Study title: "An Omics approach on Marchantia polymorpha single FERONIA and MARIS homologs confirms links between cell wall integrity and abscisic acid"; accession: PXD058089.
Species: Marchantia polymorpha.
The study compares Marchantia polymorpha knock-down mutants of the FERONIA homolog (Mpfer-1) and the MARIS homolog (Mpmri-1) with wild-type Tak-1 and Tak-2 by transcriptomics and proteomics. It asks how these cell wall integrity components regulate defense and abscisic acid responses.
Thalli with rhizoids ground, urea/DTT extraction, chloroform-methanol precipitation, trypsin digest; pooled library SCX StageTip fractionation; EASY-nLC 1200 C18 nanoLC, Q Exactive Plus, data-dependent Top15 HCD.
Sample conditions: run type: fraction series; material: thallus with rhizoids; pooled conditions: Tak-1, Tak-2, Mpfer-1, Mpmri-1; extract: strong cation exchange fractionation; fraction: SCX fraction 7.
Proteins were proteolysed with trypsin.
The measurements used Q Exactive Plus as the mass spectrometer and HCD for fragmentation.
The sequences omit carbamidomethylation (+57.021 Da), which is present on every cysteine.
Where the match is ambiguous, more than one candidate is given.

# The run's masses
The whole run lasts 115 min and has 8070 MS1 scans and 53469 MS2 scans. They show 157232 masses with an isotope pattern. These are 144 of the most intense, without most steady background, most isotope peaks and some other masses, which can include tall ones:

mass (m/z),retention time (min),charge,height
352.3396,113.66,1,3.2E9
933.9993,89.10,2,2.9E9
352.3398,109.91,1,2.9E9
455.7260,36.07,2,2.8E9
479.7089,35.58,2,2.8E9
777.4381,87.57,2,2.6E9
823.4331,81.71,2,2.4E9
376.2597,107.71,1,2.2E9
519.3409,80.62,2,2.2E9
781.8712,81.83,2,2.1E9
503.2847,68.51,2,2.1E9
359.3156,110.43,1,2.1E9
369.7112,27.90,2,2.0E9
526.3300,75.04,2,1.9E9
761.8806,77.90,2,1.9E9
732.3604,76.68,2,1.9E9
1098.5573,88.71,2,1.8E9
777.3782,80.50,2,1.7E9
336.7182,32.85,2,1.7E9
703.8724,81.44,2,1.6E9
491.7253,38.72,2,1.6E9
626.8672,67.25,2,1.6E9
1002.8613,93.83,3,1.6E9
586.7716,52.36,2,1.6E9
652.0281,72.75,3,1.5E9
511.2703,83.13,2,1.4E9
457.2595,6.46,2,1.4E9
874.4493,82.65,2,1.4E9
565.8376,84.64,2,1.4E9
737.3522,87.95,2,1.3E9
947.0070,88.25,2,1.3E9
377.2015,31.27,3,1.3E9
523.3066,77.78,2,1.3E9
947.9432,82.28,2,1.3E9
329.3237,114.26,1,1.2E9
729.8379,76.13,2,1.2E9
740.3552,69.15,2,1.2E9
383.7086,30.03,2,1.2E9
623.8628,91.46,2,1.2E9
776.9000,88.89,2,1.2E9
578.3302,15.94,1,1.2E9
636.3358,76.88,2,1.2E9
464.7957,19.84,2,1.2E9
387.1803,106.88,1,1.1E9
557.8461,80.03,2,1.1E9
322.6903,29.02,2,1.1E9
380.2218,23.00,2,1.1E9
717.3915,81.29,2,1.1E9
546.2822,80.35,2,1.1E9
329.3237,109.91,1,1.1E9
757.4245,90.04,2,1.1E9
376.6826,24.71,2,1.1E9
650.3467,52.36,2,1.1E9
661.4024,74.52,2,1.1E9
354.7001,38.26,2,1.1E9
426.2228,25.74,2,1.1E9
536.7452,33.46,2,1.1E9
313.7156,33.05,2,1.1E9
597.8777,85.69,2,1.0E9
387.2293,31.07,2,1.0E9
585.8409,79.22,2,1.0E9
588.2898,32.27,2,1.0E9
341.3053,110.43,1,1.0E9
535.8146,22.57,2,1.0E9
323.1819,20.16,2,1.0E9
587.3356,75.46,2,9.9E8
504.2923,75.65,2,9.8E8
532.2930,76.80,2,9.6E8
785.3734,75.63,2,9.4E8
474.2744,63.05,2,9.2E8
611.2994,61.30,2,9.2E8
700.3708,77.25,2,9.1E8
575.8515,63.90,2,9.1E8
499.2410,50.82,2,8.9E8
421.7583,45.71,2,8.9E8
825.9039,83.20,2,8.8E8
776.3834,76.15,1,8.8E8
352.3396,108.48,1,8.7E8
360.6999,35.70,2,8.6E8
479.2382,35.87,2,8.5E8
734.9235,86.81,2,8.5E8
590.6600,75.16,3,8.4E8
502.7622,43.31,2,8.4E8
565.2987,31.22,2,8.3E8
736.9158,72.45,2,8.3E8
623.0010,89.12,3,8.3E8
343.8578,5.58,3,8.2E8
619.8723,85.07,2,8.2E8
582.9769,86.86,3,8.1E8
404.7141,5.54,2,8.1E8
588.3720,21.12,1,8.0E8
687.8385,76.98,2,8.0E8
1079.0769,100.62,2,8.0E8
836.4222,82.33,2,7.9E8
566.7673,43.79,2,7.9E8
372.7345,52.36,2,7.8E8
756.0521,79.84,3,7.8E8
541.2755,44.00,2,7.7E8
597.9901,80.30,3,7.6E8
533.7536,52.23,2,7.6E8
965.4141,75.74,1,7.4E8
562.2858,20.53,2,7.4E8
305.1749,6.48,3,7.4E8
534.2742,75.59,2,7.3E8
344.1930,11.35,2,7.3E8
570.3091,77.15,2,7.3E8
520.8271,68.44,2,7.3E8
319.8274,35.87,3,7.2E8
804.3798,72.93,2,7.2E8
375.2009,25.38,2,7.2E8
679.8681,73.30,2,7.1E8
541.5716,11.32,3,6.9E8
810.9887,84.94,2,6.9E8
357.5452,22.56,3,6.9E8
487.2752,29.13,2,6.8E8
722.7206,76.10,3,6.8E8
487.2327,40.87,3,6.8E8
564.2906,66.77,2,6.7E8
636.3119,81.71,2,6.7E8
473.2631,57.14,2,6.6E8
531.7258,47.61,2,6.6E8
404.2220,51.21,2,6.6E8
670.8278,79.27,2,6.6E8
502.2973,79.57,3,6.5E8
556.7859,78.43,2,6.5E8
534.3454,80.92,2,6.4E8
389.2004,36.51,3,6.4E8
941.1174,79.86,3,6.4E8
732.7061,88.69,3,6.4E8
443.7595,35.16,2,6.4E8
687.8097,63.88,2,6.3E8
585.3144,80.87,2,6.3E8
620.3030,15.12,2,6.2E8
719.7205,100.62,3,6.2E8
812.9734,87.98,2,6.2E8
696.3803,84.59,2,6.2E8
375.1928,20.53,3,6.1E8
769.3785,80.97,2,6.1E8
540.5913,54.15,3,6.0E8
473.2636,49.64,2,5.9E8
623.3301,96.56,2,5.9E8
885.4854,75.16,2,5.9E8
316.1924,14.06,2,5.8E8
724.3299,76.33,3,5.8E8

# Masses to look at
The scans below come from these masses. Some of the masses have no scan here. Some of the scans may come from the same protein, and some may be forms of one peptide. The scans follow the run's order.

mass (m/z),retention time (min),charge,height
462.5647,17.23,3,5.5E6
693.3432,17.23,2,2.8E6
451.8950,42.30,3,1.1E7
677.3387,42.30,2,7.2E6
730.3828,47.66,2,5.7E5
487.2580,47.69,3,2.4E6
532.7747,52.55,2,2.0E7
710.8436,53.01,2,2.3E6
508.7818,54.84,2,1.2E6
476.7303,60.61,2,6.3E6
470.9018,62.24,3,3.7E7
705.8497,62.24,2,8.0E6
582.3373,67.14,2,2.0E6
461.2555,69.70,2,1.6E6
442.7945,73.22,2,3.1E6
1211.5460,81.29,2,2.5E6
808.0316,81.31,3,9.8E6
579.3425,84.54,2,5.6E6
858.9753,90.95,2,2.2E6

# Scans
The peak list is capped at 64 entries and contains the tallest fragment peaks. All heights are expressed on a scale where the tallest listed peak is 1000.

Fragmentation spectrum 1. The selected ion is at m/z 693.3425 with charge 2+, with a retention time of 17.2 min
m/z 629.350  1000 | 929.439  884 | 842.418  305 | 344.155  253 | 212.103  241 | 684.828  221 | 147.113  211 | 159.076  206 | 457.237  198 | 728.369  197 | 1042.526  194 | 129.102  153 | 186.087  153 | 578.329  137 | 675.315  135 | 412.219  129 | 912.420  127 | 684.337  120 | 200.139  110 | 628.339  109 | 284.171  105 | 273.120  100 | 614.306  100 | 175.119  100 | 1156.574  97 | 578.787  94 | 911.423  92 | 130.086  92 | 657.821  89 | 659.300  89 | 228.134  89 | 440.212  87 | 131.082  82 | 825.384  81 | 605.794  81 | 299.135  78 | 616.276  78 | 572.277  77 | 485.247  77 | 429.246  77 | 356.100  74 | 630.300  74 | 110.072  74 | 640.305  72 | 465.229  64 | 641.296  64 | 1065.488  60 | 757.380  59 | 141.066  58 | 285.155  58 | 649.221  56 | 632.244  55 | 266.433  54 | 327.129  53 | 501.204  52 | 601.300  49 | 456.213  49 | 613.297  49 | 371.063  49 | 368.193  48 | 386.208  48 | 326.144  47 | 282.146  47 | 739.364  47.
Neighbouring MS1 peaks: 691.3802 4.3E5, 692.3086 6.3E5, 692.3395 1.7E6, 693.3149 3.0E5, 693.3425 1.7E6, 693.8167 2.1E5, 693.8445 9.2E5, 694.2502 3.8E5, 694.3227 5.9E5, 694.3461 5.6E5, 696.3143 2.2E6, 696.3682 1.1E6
Possible identities:
1) ASANLSNVGSSNHK 99%
From: Tr-type G domain-containing protein (AXG93_948s1190, A0A176VJH9)
Matched peaks:
Imm-H	110.072
y1-18	129.102
y1-17	130.086
a2	131.082
b2-18	141.066
y1	147.113
b2	159.076
AN internal	186.087
NL-28 internal	200.139
b3-18	212.103
NL internal	228.134
SAN internal	273.120
y2	284.171
b4-18	326.144
b4-17	327.129
b4	344.155
a5	429.246
b5-17	440.212
b5	457.237
y9^2+	465.229
y4	485.247
y5	572.277
y11^2+	578.787
y12-17^2+	605.794
y12^2+	614.306
b7-18	640.305
y13^2+	657.821
prec-18^2+	684.337
prec-17^2+	684.828
y7	728.369
b8-18	739.364
b8	757.380
y8-17	825.384
y9-18	911.423
y9-17	912.420
y9	929.439
y10	1042.526
y11	1156.574

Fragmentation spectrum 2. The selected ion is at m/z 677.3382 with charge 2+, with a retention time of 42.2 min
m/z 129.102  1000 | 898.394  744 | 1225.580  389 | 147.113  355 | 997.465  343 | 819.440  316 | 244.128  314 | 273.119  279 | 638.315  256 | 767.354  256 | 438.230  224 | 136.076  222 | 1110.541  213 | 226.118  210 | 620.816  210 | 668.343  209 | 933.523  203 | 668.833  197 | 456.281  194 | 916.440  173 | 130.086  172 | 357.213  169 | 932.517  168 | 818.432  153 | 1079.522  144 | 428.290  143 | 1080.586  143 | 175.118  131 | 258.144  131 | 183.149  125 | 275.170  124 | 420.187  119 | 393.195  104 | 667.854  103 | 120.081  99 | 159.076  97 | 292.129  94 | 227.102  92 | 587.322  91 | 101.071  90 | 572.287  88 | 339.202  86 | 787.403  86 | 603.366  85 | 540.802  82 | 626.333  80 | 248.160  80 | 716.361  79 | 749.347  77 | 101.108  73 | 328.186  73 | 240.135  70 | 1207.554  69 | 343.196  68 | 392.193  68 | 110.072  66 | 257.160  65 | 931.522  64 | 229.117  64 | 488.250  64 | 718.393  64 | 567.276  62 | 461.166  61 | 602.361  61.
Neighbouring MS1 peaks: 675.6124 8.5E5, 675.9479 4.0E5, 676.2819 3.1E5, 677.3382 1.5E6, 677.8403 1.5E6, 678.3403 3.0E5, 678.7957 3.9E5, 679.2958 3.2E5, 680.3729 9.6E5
Possible identities:
1) KDLVMEAEYQK 99%
From: Red chlorophyll catabolite reductase (AXG93_1200s1580, A0A176WM19)
Matched peaks:
Imm-Q	101.071
a1	101.108
y1-18	129.102
y1-17	130.086
Imm-Y	136.076
y1	147.113
b2-18	226.118
b2-17	227.102
DL internal	229.117
b2	244.128
y2-18	257.160
y2-17	258.144
y2	275.170
YQ internal	292.129
DLV internal	328.186
b3-18	339.202
b3	357.213
y3	438.230
b4	456.281
MEAE internal	461.166
y4	567.276
b5	587.322
y5	638.315
prec-17^2+	668.833
b6	716.361
y6-18	749.347
y6	767.354
b7	787.403
y7	898.394
b8	916.440
y8	997.465
y9	1110.541
b10	1207.554
y10	1225.580

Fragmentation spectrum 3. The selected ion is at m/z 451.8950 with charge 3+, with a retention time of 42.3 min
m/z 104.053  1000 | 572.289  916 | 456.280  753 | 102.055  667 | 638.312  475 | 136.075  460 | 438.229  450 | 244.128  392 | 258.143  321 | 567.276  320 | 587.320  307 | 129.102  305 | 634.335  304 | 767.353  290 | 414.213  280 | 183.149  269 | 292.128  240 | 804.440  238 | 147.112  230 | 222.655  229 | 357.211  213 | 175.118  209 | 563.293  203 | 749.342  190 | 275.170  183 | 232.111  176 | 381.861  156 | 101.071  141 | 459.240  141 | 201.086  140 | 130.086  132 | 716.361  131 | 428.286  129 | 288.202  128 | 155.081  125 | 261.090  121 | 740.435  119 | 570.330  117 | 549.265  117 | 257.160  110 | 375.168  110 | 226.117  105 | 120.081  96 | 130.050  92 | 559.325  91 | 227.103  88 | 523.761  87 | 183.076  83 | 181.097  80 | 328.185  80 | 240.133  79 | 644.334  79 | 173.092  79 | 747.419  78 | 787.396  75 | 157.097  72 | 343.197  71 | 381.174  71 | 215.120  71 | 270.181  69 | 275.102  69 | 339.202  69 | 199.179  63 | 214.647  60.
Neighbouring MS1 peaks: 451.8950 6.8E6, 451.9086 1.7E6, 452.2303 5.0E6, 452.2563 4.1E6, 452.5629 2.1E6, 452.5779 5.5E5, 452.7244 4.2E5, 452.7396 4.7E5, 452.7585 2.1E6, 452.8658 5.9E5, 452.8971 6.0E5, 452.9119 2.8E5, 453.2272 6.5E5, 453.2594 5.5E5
The same neutral mass as scan 2, in a different charge state and at about the same time. Recurring here: scan 2's b6, b7, y1, y2, y3, y4, y5 and y6.
Possible identities:
1) KDLVMEAEYQK 99%
From: Red chlorophyll catabolite reductase (AXG93_1200s1580, A0A176WM19)
Matched peaks:
Imm-Q	101.071
Imm-E	102.055
Imm-M	104.053
y1-18	129.102
y1-17	130.086
Imm-Y	136.075
y1	147.112
EA-28 internal	173.092
EA-18 internal	183.076
EA internal	201.086
b2-18	226.117
b2-17	227.103
b2	244.128
y2-18	257.160
y2-17	258.143
ME internal	261.090
y2	275.170
YQ internal	292.128
DLV internal	328.185
b3-18	339.202
b3	357.211
a4	428.286
y3	438.229
b4	456.280
y4-18	549.265
a5	559.325
y4	567.276
b5	587.320
y5	638.312
b6	716.361
y6-18	749.342
y6	767.353
b7	787.396
Apparently also in the isolation window: VGLAQM(+15.99)LR, 2+, precursor 452.26. Ions: b2 157.097, y1 175.118, b3 270.181, y2 288.202, y4 563.293, y5 634.335, y6 747.419, y7 804.440

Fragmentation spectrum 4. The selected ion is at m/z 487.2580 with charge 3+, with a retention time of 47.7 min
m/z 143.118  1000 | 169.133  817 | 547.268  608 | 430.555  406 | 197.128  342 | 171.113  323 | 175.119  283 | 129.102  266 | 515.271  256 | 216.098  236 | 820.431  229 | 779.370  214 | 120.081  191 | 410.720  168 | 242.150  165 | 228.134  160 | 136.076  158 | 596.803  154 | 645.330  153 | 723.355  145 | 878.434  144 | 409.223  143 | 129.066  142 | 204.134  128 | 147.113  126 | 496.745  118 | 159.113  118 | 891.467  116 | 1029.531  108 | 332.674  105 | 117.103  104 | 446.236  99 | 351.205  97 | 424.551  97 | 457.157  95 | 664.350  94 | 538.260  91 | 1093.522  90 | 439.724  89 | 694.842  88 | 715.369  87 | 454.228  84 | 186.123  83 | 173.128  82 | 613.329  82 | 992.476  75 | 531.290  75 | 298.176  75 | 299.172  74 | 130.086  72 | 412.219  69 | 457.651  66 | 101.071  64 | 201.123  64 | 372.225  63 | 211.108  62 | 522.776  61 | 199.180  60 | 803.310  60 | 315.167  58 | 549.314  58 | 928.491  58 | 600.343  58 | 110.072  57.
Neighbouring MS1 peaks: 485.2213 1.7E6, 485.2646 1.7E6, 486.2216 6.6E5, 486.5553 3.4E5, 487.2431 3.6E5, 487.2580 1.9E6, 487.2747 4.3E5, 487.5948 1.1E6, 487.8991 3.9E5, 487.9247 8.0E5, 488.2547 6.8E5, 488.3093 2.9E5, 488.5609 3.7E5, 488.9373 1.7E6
Possible identities:
1) GLPVTNVDDM(+15.99)VKR 99%
From: Red chlorophyll catabolite reductase (AXG93_1200s1580, A0A176WM19)
Matched peaks:
a2	143.118
b2	171.113
y1	175.119
PVT internal	298.176
VTN internal	315.167
y5^2+	332.674
PVTN internal	412.219
y11^3+	430.555
y7^2+	439.724
y8^2+	496.745
y9-64^2+	515.271
y9-18^2+	538.260
y9^2+	547.268
y4	549.314
y10^2+	596.803
y5-64	600.343
y11-64^2+	613.329
y11^2+	645.330
y5	664.350
y6-64	715.369
y6	779.370
y7	878.434
y8	992.476
y9-64	1029.531
y9	1093.522

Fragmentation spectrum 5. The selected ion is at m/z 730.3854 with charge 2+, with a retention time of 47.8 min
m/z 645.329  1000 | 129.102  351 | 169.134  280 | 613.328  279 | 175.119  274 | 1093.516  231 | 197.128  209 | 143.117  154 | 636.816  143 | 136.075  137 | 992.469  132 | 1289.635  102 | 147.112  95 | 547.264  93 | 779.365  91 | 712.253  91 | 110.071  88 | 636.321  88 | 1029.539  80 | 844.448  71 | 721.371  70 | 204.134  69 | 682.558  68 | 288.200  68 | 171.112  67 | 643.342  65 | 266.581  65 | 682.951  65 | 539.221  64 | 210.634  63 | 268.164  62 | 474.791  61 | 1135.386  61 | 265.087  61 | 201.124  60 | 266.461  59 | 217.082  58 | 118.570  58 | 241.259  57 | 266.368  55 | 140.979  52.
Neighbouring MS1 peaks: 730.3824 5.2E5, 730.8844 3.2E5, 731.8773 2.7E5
The same neutral mass as scan 4, at another charge and at about the same time. Shared peaks include that scan's b2, y1, y6, y8, y9, y9^2+ and y11^2+.
Possible identities:
1) GLPVTNVDDM(+15.99)VKR 95%
From: Red chlorophyll catabolite reductase (AXG93_1200s1580, A0A176WM19)
Matched peaks:
a2	143.117
PV-28 internal	169.134
b2	171.112
y1	175.119
PV internal	197.128
VT internal	201.124
b3	268.164
y9^2+	547.264
y11-64^2+	613.328
y11-18^2+	636.321
y11-17^2+	636.816
y11^2+	645.329
prec-18^2+	721.371
y6	779.365
y8	992.469
y9	1093.516
y11	1289.635

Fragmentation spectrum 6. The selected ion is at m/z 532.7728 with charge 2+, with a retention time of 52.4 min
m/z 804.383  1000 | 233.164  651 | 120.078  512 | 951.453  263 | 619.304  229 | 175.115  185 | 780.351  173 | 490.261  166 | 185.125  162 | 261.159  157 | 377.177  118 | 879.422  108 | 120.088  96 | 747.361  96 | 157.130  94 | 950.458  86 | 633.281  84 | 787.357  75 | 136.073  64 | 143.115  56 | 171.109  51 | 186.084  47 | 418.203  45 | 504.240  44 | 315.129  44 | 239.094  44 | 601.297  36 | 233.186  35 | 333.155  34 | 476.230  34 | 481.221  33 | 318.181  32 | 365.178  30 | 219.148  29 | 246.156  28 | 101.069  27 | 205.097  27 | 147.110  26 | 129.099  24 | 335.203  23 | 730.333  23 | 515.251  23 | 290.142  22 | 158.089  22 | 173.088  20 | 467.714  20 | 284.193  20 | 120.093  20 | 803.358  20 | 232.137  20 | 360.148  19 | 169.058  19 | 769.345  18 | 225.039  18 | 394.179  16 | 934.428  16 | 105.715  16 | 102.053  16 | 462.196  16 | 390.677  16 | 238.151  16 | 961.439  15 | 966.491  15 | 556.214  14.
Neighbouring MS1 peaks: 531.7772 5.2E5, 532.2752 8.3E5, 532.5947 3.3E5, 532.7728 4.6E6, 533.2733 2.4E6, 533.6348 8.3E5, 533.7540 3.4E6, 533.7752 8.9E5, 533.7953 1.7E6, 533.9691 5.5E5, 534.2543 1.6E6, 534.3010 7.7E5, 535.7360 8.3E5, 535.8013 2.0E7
Possible identities:
1) LFGQEISDR 99%
From: Red chlorophyll catabolite reductase (AXG93_1200s1580, A0A176WM19)
Matched peaks:
Imm-F	120.078
FG internal	205.097
a2	233.164
b2	261.159
GQE internal	315.129
b3	318.181
FGQ internal	333.155
y3-17	360.148
y6-18^2+	365.178
y3	377.177
y7-17^2+	394.179
FGQE internal	462.196
y8-17^2+	467.714
y8^2+	476.230
y4	490.261
y5-18	601.297
y5	619.304
y6-17	730.333
y6	747.361
y7-17	787.357
y7	804.383
y8-17	934.428
y8	951.453

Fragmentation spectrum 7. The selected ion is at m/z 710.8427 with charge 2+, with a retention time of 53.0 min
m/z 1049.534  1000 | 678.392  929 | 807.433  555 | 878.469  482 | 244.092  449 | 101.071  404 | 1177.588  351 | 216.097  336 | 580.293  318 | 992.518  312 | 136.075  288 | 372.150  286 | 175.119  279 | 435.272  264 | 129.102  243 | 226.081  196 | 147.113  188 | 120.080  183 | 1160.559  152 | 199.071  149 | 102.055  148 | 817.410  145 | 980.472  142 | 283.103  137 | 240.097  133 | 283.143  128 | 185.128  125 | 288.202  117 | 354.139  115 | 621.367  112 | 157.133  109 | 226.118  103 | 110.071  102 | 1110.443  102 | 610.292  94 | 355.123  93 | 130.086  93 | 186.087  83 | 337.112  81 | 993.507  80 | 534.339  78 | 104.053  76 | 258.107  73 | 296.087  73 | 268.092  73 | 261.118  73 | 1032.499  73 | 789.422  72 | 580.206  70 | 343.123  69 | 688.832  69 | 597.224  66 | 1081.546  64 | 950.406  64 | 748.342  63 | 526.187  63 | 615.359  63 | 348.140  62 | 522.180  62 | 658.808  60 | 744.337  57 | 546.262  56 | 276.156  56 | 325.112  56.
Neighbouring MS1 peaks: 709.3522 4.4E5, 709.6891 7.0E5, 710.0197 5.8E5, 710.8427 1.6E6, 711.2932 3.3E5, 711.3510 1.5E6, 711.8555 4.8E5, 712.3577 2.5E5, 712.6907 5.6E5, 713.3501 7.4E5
Possible identities:
1) NEQGNAEGSVFLR 99%
From: Red chlorophyll catabolite reductase (AXG93_1200s1580, A0A176WM19)
Matched peaks:
Imm-Q	101.071
Imm-E	102.055
Imm-F	120.080
y1	175.119
QG internal	186.087
a2	216.097
b2-18	226.081
EQ-18 internal	240.097
b2	244.092
EQ internal	258.107
y2	288.202
b3-18	354.139
b3-17	355.123
b3	372.150
y3	435.272
b5-17	526.187
y4	534.339
y11-18^2+	580.293
b6-17	597.224
y5	621.367
y6	678.392
y7-18	789.422
y7	807.433
y8	878.469
y9	992.518
y10-17	1032.499
y10	1049.534
y11-17	1160.559
y11	1177.588

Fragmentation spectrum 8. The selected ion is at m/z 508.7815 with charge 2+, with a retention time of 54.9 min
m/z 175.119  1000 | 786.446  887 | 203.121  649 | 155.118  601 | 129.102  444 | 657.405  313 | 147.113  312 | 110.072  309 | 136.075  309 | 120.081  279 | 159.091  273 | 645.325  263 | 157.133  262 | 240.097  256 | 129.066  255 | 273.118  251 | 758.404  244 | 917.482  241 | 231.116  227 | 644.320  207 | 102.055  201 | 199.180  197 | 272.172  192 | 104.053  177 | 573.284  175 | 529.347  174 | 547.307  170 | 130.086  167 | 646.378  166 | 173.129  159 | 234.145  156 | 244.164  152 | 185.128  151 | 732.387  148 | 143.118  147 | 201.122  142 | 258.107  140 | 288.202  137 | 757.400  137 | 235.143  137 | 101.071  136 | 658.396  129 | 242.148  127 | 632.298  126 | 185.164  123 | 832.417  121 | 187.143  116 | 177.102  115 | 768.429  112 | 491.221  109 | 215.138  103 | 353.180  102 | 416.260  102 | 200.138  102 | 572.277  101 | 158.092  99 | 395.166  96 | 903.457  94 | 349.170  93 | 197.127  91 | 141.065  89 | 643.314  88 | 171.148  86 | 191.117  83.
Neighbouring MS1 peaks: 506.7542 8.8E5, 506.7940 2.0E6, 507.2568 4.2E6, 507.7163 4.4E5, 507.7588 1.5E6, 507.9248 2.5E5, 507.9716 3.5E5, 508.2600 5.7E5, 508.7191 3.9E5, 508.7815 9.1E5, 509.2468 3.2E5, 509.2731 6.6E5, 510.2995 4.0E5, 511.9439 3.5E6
Possible identities:
1) VMEQLQLR 99%
From: Uncharacterized protein (AXG93_2912s1330, A0A176WHQ1)
Matched peaks:
Imm-Q	101.071
Imm-E	102.055
Imm-M	104.053
y1-17	158.092
y1	175.119
a2	203.121
b2	231.116
y2	288.202
y3	416.260
y4	529.347
y5	657.405
y6-18	768.429
y6	786.446
y7	917.482

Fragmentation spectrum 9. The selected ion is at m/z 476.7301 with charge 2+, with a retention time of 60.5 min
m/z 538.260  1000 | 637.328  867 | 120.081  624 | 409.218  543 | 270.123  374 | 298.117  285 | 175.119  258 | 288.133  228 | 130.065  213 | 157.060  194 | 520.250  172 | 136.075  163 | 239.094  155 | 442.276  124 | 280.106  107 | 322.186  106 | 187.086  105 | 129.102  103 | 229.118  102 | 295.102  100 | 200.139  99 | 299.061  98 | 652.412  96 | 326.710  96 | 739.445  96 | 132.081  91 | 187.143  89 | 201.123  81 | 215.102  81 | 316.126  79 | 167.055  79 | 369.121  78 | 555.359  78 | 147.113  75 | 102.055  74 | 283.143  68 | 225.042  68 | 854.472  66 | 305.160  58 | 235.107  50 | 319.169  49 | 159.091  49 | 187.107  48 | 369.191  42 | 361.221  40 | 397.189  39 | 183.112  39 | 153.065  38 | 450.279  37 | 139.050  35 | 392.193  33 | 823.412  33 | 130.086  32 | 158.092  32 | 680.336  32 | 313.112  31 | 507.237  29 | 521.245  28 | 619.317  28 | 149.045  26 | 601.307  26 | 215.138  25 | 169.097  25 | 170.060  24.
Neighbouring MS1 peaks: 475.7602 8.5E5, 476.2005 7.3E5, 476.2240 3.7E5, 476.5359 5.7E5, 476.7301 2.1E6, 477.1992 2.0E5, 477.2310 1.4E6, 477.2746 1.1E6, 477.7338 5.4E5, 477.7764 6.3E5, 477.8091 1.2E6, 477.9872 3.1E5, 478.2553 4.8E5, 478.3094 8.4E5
Possible identities:
1) EWVESFR 99%
From: Red chlorophyll catabolite reductase (AXG93_1200s1580, A0A176WM19)
Matched peaks:
a1	102.055
Imm-F	120.081
y1-17	158.092
Imm-W	159.091
y1	175.119
VE-28 internal	201.123
VE internal	229.118
SF internal	235.107
a2	288.133
b2-18	298.117
y2-17	305.160
b2	316.126
y5^2+	319.169
y2	322.186
y3-17	392.193
b3-18	397.189
y3	409.218
y4-18	520.250
y4	538.260
y5-18	619.317
y5	637.328
y6	823.412

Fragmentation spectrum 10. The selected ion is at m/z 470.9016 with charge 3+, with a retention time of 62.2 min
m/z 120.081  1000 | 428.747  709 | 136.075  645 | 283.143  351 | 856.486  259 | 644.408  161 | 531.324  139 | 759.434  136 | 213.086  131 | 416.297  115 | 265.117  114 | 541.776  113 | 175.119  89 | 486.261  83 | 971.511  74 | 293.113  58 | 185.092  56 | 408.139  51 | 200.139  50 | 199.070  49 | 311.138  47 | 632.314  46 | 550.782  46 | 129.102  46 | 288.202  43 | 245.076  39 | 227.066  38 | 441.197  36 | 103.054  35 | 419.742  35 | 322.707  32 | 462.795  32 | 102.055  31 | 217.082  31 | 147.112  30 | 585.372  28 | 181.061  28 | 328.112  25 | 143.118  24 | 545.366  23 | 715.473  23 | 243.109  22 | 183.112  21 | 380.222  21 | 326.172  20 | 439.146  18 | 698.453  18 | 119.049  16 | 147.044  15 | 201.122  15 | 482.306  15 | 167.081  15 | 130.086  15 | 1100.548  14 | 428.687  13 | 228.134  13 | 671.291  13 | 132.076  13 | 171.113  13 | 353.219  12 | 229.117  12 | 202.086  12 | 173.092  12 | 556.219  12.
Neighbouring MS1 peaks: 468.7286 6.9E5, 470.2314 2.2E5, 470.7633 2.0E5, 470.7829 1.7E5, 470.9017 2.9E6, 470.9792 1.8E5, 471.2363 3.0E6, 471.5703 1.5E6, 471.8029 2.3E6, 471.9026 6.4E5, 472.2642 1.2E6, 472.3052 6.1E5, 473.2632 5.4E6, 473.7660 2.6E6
Possible identities:
1) FYEDPDLDKIR 99%
From: Red chlorophyll catabolite reductase (AXG93_1200s1580, A0A176WM19)
Matched peaks:
Imm-E	102.055
Imm-F	120.081
Imm-Y	136.075
y1	175.119
DP-28 internal	185.092
y3-17^2+	200.139
DL-28 internal	201.122
DP internal	213.086
ED-28 internal	217.082
ED-18 internal	227.066
DL internal	229.117
ED internal	245.076
YE-28 internal	265.117
a2	283.143
y2	288.202
YE internal	293.113
b2	311.138
y5^2+	322.707
PDL internal	326.172
DPD internal	328.112
y6^2+	380.222
YED internal	408.139
y3	416.297
y7-18^2+	419.742
y7^2+	428.747
DPDL internal	441.197
y8^2+	486.261
y4	531.324
y9-18^2+	541.776
y9^2+	550.782
y10^2+	632.314
y5	644.408
y6	759.434
y7	856.486
y8	971.511
y9	1100.548

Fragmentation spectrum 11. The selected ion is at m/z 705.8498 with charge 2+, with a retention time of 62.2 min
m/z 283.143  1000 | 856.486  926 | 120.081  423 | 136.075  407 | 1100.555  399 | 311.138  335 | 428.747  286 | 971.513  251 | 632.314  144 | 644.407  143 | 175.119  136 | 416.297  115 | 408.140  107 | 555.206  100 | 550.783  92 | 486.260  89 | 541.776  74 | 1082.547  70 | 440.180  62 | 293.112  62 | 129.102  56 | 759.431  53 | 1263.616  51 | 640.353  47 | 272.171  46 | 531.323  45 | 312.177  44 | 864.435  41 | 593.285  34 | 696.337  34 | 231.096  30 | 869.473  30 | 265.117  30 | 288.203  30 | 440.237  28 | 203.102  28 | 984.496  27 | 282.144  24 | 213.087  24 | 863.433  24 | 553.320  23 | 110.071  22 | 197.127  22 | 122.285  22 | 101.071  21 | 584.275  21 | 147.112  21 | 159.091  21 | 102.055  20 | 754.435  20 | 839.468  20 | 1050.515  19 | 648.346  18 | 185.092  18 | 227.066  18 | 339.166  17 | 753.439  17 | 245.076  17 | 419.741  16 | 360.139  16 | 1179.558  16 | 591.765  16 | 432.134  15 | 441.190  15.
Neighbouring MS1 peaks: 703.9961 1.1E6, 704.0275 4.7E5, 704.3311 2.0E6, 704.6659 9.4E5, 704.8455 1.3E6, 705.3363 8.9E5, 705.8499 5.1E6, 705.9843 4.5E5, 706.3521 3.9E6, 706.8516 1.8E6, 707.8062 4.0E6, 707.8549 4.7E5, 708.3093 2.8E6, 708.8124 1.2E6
The same neutral mass as scan 10, in a different charge state and at about the same time. Recurring here: that scan's y6, y7, y7^2+, y8, y8^2+, y9, y9^2+ and y10^2+.
Possible identities:
1) FYEDPDLDKIR 99%
From: Red chlorophyll catabolite reductase (AXG93_1200s1580, A0A176WM19)
Matched peaks:
Imm-E	102.055
Imm-F	120.081
Imm-Y	136.075
y1	175.119
DP-28 internal	185.092
DP internal	213.087
ED-18 internal	227.066
ED internal	245.076
YE-28 internal	265.117
a2	283.143
y2	288.203
YE internal	293.112
b2	311.138
YED internal	408.140
y3	416.297
y7-18^2+	419.741
y7^2+	428.747
b3	440.180
y8^2+	486.260
y4	531.323
y9-18^2+	541.776
y9^2+	550.783
b4	555.206
y10^2+	632.314
y5	644.407
y6	759.431
y7	856.486
y8	971.513
y9-18	1082.547
y9	1100.555
y10	1263.616

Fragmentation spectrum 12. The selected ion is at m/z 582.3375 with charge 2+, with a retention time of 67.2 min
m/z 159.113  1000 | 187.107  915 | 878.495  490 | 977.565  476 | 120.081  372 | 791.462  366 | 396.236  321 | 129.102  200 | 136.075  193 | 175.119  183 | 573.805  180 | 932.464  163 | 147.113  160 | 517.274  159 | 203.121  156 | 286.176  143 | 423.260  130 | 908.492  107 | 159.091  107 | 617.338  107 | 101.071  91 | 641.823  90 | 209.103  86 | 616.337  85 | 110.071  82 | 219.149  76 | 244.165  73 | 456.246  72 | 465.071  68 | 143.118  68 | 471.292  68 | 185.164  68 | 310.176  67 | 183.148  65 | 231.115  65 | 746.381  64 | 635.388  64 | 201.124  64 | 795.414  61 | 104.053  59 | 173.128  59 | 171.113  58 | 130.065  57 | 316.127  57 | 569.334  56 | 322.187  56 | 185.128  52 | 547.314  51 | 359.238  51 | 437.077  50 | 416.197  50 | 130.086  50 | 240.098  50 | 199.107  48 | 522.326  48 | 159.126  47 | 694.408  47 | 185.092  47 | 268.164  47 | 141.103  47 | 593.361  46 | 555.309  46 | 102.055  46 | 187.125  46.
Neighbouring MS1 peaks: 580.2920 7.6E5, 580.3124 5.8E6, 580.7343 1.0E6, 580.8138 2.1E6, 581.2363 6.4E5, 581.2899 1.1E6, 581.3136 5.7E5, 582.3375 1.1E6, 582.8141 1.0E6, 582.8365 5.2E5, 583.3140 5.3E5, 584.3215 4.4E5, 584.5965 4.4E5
Possible identities:
1) SVVSPTAVLYK 99%
From: Red chlorophyll catabolite reductase (AXG93_1200s1580, A0A176WM19)
Matched peaks:
y1-18	129.102
y1-17	130.086
Imm-Y	136.075
AV-28 internal	143.118
y1	147.113
a2	159.113
AV internal	171.113
SP internal	185.092
b2	187.107
PT internal	199.107
b3-18	268.164
b3	286.176
y2	310.176
y7^2+	396.236
y3	423.260
y4	522.326
y5	593.361
y6	694.408
y7	791.462
y8	878.495
y9	977.565

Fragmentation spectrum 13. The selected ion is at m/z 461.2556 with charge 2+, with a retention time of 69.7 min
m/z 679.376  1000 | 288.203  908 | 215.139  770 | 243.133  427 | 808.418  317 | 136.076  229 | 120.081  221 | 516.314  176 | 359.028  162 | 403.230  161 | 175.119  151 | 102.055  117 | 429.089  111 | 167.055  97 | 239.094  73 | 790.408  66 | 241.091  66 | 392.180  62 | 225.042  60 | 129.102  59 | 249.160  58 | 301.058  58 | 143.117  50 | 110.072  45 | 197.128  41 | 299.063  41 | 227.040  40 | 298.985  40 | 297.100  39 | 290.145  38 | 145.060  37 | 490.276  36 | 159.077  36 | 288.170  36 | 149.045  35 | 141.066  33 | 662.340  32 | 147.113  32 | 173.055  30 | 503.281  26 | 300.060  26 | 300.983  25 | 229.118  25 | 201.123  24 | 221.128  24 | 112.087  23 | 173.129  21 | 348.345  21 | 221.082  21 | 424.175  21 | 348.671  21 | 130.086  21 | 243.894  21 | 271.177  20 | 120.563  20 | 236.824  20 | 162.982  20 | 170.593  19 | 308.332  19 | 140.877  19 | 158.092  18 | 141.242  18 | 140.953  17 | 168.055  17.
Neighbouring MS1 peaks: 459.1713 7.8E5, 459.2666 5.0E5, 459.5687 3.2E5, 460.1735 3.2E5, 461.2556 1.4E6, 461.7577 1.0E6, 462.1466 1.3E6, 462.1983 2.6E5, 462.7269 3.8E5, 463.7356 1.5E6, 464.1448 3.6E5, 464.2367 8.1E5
Possible identities:
1) LEYLDLR 99%
From: Uncharacterized protein (AXG93_2912s1330, A0A176WHQ1)
Matched peaks:
Imm-E	102.055
Imm-R-17	112.087
Imm-Y	136.076
y1-17	158.092
y1	175.119
LD-28 internal	201.123
a2	215.139
LD internal	229.118
b2	243.133
y2-17	271.177
y2	288.203
YLD internal	392.180
y3	403.230
y4	516.314
y5	679.376
y6-18	790.408
y6	808.418

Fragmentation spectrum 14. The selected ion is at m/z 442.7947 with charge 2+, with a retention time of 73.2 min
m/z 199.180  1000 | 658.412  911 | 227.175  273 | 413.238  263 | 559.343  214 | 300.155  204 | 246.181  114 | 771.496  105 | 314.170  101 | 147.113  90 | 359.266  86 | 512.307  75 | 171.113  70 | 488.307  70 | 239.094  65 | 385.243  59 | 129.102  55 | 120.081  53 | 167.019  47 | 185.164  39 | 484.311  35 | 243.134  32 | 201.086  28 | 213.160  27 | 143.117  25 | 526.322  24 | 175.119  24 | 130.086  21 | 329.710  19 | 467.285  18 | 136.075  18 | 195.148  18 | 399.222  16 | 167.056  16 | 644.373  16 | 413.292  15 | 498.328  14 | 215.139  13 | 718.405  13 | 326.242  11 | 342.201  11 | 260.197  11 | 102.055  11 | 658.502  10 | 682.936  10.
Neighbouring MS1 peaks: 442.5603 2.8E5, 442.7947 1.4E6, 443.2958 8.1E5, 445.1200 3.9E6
Possible identities:
1) LIVAELVK 99%
From: Tr-type G domain-containing protein (AXG93_948s1190, A0A176VJH9)
Matched peaks:
Imm-E	102.055
y1-18	129.102
y1-17	130.086
VA-28 internal	143.117
y1	147.113
VA internal	171.113
IV-28 internal	185.164
a2	199.180
AE internal	201.086
IV internal	213.160
EL-28 internal	215.139
b2	227.175
EL internal	243.134
y2	246.181
VAE internal	300.155
AEL internal	314.170
b3	326.242
y6^2+	329.710
ELV internal	342.201
y3	359.266
IVAE internal	413.238
y4	488.307
a5	498.328
b5	526.322
y5	559.343
y6	658.412
y7	771.496

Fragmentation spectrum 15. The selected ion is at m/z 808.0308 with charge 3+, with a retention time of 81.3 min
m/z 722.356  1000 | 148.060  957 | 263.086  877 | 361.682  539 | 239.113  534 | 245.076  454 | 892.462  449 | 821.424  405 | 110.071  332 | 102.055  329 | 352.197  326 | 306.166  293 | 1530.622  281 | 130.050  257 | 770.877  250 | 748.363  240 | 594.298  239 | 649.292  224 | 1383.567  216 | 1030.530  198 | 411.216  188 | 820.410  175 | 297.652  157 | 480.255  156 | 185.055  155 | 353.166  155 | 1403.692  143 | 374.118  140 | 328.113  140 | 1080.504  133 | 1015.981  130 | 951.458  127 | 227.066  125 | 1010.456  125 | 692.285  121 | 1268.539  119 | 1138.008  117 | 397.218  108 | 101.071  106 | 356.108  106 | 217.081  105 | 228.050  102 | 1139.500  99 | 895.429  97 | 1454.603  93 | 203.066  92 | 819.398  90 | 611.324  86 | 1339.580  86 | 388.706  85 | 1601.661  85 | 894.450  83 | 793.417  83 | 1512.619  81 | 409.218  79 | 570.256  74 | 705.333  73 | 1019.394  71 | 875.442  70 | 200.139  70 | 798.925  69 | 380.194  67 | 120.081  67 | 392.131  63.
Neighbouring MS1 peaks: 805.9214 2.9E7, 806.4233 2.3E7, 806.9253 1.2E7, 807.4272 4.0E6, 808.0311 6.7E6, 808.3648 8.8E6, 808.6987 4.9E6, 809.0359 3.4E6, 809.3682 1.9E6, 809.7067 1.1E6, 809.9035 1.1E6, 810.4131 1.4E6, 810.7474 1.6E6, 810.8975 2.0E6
Possible identities:
1) THIGANQVAPDDLAHVFDEEDE 99%
From: Brix domain-containing protein (Mp_4g04670, A0AAF6B6E0)
Matched peaks:
Imm-Q	101.071
Imm-E	102.055
Imm-H	110.071
Imm-F	120.081
y1-18	130.050
y1	148.060
b2	239.113
y2-18	245.076
y2	263.086
b6^2+	297.652
PDD internal	328.113
b3	352.197
b7-17^2+	353.166
b7^2+	361.682
y3-18	374.118
y3	392.131
b4	409.218
b8^2+	411.216
b5	480.255
b6	594.298
PDDLAH internal	649.292
b7-17	705.333
b7	722.356
b15^2+	770.877
b16^2+	820.410
b8	821.424
b9-17	875.442
b9	892.462
b18^2+	951.458
b19^2+	1015.981
y8	1019.394
b20^2+	1080.504
b21^2+	1138.008
b14	1403.692
y13-18	1512.619
y13	1530.622
y14	1601.661

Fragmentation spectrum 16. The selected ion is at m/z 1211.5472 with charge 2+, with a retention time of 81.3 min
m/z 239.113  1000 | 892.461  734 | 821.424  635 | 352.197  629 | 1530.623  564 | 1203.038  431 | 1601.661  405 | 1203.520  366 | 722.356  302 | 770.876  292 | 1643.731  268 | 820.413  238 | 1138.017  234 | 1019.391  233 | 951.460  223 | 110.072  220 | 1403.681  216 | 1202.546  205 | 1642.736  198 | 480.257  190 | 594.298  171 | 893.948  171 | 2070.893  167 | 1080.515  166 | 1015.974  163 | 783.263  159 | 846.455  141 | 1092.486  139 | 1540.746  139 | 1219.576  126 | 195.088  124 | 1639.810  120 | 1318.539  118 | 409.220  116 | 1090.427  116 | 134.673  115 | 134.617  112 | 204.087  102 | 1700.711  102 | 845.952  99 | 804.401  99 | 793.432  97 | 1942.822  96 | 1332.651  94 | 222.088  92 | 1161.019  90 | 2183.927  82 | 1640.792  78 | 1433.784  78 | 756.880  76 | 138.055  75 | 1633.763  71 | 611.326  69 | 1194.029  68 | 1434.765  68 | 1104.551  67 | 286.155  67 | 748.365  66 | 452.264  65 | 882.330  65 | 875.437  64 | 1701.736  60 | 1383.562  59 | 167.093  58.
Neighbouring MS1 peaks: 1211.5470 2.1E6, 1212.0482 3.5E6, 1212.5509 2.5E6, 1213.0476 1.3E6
The same neutral mass as scan 15, at another charge and at about the same time. Shared peaks include that scan's b16^2+, b18^2+, b19^2+, b20^2+, b21^2+, y8, y13 and y14.
Possible identities:
1) THIGANQVAPDDLAHVFDEEDE 99%
From: Brix domain-containing protein (Mp_4g04670, A0AAF6B6E0)
Matched peaks:
Imm-H	110.072
b2	239.113
b3	352.197
b4	409.220
a5	452.264
b5	480.257
b6	594.298
b7	722.356
b15^2+	770.876
y6	783.263
a8	793.432
b8-17	804.401
b16^2+	820.413
b8	821.424
b9-17	875.437
y7	882.330
b9	892.461
b17^2+	893.948
b18^2+	951.460
b19^2+	1015.974
y8	1019.391
b20^2+	1080.515
y9	1090.427
y20^2+	1092.486
b11	1104.551
b21^2+	1138.017
y21^2+	1161.019
prec-18^2+	1202.546
prec-17^2+	1203.038
y10	1203.520
b12	1219.576
y11	1318.539
b13	1332.651
b14	1403.681
y13	1530.623
b15	1540.746
y14	1601.661
b16	1639.810
y15	1700.711
y17	1942.822
y19	2070.893

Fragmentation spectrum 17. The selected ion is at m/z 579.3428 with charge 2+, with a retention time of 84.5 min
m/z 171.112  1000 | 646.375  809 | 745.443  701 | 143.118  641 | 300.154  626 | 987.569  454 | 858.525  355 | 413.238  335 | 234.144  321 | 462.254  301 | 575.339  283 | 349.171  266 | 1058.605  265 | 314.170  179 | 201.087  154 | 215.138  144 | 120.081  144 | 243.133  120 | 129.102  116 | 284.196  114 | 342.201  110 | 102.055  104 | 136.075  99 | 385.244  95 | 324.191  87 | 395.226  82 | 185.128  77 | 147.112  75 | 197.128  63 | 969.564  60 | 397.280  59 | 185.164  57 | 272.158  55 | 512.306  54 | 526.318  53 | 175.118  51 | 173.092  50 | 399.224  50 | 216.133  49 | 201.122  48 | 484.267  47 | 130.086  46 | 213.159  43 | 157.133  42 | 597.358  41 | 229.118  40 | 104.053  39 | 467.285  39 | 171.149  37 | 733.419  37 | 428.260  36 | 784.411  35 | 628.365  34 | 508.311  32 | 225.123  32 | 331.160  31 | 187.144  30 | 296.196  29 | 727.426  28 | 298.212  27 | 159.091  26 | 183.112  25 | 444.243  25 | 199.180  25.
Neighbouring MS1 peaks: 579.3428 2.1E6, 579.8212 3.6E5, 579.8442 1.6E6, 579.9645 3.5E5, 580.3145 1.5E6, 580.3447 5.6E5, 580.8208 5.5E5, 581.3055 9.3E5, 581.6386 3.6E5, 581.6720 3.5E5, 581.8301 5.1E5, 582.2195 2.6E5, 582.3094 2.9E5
Possible identities:
1) VAELVALLDSK 99%
From: Tr-type G domain-containing protein (AXG93_948s1190, A0A176VJH9)
Matched peaks:
Imm-E	102.055
y1-18	129.102
y1-17	130.086
a2	143.118
y1	147.112
AL-28 internal	157.133
b2	171.112
AE-28 internal	173.092
AL internal	185.128
LV-28 internal	185.164
AE internal	201.087
LD-28 internal	201.122
LV internal	213.159
EL-28 internal	215.138
y2-18	216.133
EL-18 internal	225.123
LD internal	229.118
y2	234.144
EL internal	243.133
a3	272.158
LVA internal	284.196
ALL internal	298.212
b3	300.154
AEL internal	314.170
ELV-18 internal	324.191
y3-18	331.160
ELV internal	342.201
y3	349.171
a4	385.244
b4-18	395.226
LVAL internal	397.280
b4	413.238
y4-18	444.243
y4	462.254
b5	512.306
y5	575.339
y6-18	628.365
y6	646.375
y7-18	727.426
y7	745.443
y8	858.525
y9-18	969.564
y9	987.569
y10	1058.605

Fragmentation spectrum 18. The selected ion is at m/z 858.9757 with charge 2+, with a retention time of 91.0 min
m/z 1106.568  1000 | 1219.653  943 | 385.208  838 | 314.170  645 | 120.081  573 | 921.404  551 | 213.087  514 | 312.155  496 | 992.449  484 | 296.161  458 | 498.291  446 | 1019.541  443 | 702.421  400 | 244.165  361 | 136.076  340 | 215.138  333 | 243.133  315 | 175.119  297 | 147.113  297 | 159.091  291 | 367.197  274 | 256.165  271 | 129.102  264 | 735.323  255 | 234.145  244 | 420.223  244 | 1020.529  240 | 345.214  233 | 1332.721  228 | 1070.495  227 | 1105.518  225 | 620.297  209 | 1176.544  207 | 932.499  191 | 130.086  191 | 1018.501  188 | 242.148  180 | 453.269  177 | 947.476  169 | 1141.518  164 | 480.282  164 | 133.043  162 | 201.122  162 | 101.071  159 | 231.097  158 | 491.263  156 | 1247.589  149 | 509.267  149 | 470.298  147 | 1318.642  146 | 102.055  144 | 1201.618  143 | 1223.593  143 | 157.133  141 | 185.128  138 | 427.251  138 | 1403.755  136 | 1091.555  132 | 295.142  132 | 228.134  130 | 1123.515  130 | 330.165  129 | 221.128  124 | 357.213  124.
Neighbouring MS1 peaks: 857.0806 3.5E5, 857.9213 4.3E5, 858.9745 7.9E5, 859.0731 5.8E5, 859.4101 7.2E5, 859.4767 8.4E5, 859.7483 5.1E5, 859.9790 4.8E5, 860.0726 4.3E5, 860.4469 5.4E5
Possible identities:
1) ELAAILSSTEPFLTPK 99%
From: Uncharacterized protein (AXG93_2912s1330, A0A176WHQ1)
Matched peaks:
a1	102.055
Imm-F	120.081
y1-18	129.102
y1-17	130.086
y1	147.113
LA-28 internal	157.133
LA internal	185.128
LS internal	201.122
a2	215.138
b2	243.133
y2	244.165
LAA internal	256.165
b3-18	296.161
b3	314.170
y3	345.214
a4	357.213
b4-18	367.197
b4	385.208
a5	470.298
b5-18	480.282
b5	498.291
y6	702.421
y8	932.499
y9	1019.541
y10	1106.568
y11	1219.653
y12	1332.721
Apparently also in the isolation window: ETVPGGPTVACSTAAAIAWDEAWSK, 3+, precursor 859.07. Ions: b2 231.097, y2 234.145, b3 330.165, y3 420.223, y4 491.263, y7 921.404, y8 992.449, y12 1318.642

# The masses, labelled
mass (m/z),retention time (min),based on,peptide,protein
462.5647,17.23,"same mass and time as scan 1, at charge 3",ASANLSNVGSSNHK,Tr-type G domain-containing protein (A0A176VJH9)
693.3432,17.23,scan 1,ASANLSNVGSSNHK,Tr-type G domain-containing protein (A0A176VJH9)
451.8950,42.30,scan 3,KDLVMEAEYQK,Red chlorophyll catabolite reductase (A0A176WM19)
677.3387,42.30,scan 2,KDLVMEAEYQK,Red chlorophyll catabolite reductase (A0A176WM19)
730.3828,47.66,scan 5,GLPVTNVDDM(+15.99)VKR,Red chlorophyll catabolite reductase (A0A176WM19)
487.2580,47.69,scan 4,GLPVTNVDDM(+15.99)VKR,Red chlorophyll catabolite reductase (A0A176WM19)
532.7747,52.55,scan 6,LFGQEISDR,Red chlorophyll catabolite reductase (A0A176WM19)
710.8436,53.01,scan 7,NEQGNAEGSVFLR,Red chlorophyll catabolite reductase (A0A176WM19)
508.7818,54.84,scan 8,VMEQLQLR,Uncharacterized protein (A0A176WHQ1)
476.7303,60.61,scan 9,EWVESFR,Red chlorophyll catabolite reductase (A0A176WM19)
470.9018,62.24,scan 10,FYEDPDLDKIR,Red chlorophyll catabolite reductase (A0A176WM19)
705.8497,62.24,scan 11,FYEDPDLDKIR,Red chlorophyll catabolite reductase (A0A176WM19)
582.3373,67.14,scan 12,SVVSPTAVLYK,Red chlorophyll catabolite reductase (A0A176WM19)
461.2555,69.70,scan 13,LEYLDLR,Uncharacterized protein (A0A176WHQ1)
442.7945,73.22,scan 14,LIVAELVK,Tr-type G domain-containing protein (A0A176VJH9)
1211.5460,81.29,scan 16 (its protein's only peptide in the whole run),THIGANQVAPDDLAHVFDEEDE,Brix domain-containing protein (A0AAF6B6E0) (rests on one peptide)
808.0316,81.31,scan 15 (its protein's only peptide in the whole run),THIGANQVAPDDLAHVFDEEDE,Brix domain-containing protein (A0AAF6B6E0) (rests on one peptide)
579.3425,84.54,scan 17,VAELVALLDSK,Tr-type G domain-containing protein (A0A176VJH9)
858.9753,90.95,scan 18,ELAAILSSTEPFLTPK,Uncharacterized protein (A0A176WHQ1)

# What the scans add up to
- Scans 1, 14 and 17: 3 peptides of Tr-type G domain-containing protein (AXG93_948s1190, A0A176VJH9). These scans cover residues 158-171, 481-488 and 605-615 of its 678 residues.
- Scans 2, 3, 4, 5, 6, 7, 9, 10, 11 and 12: 7 peptides of Red chlorophyll catabolite reductase (AXG93_1200s1580, A0A176WM19). These scans cover residues 133-145, 255-265, 267-277, 298-308, 338-344, 347-359 and 379-387 of its 400 residues.
- Scans 8, 13 and 18: 3 peptides of Uncharacterized protein (AXG93_2912s1330, A0A176WHQ1). These scans cover residues 374-389, 515-522 and 1011-1017 of its 1457 residues.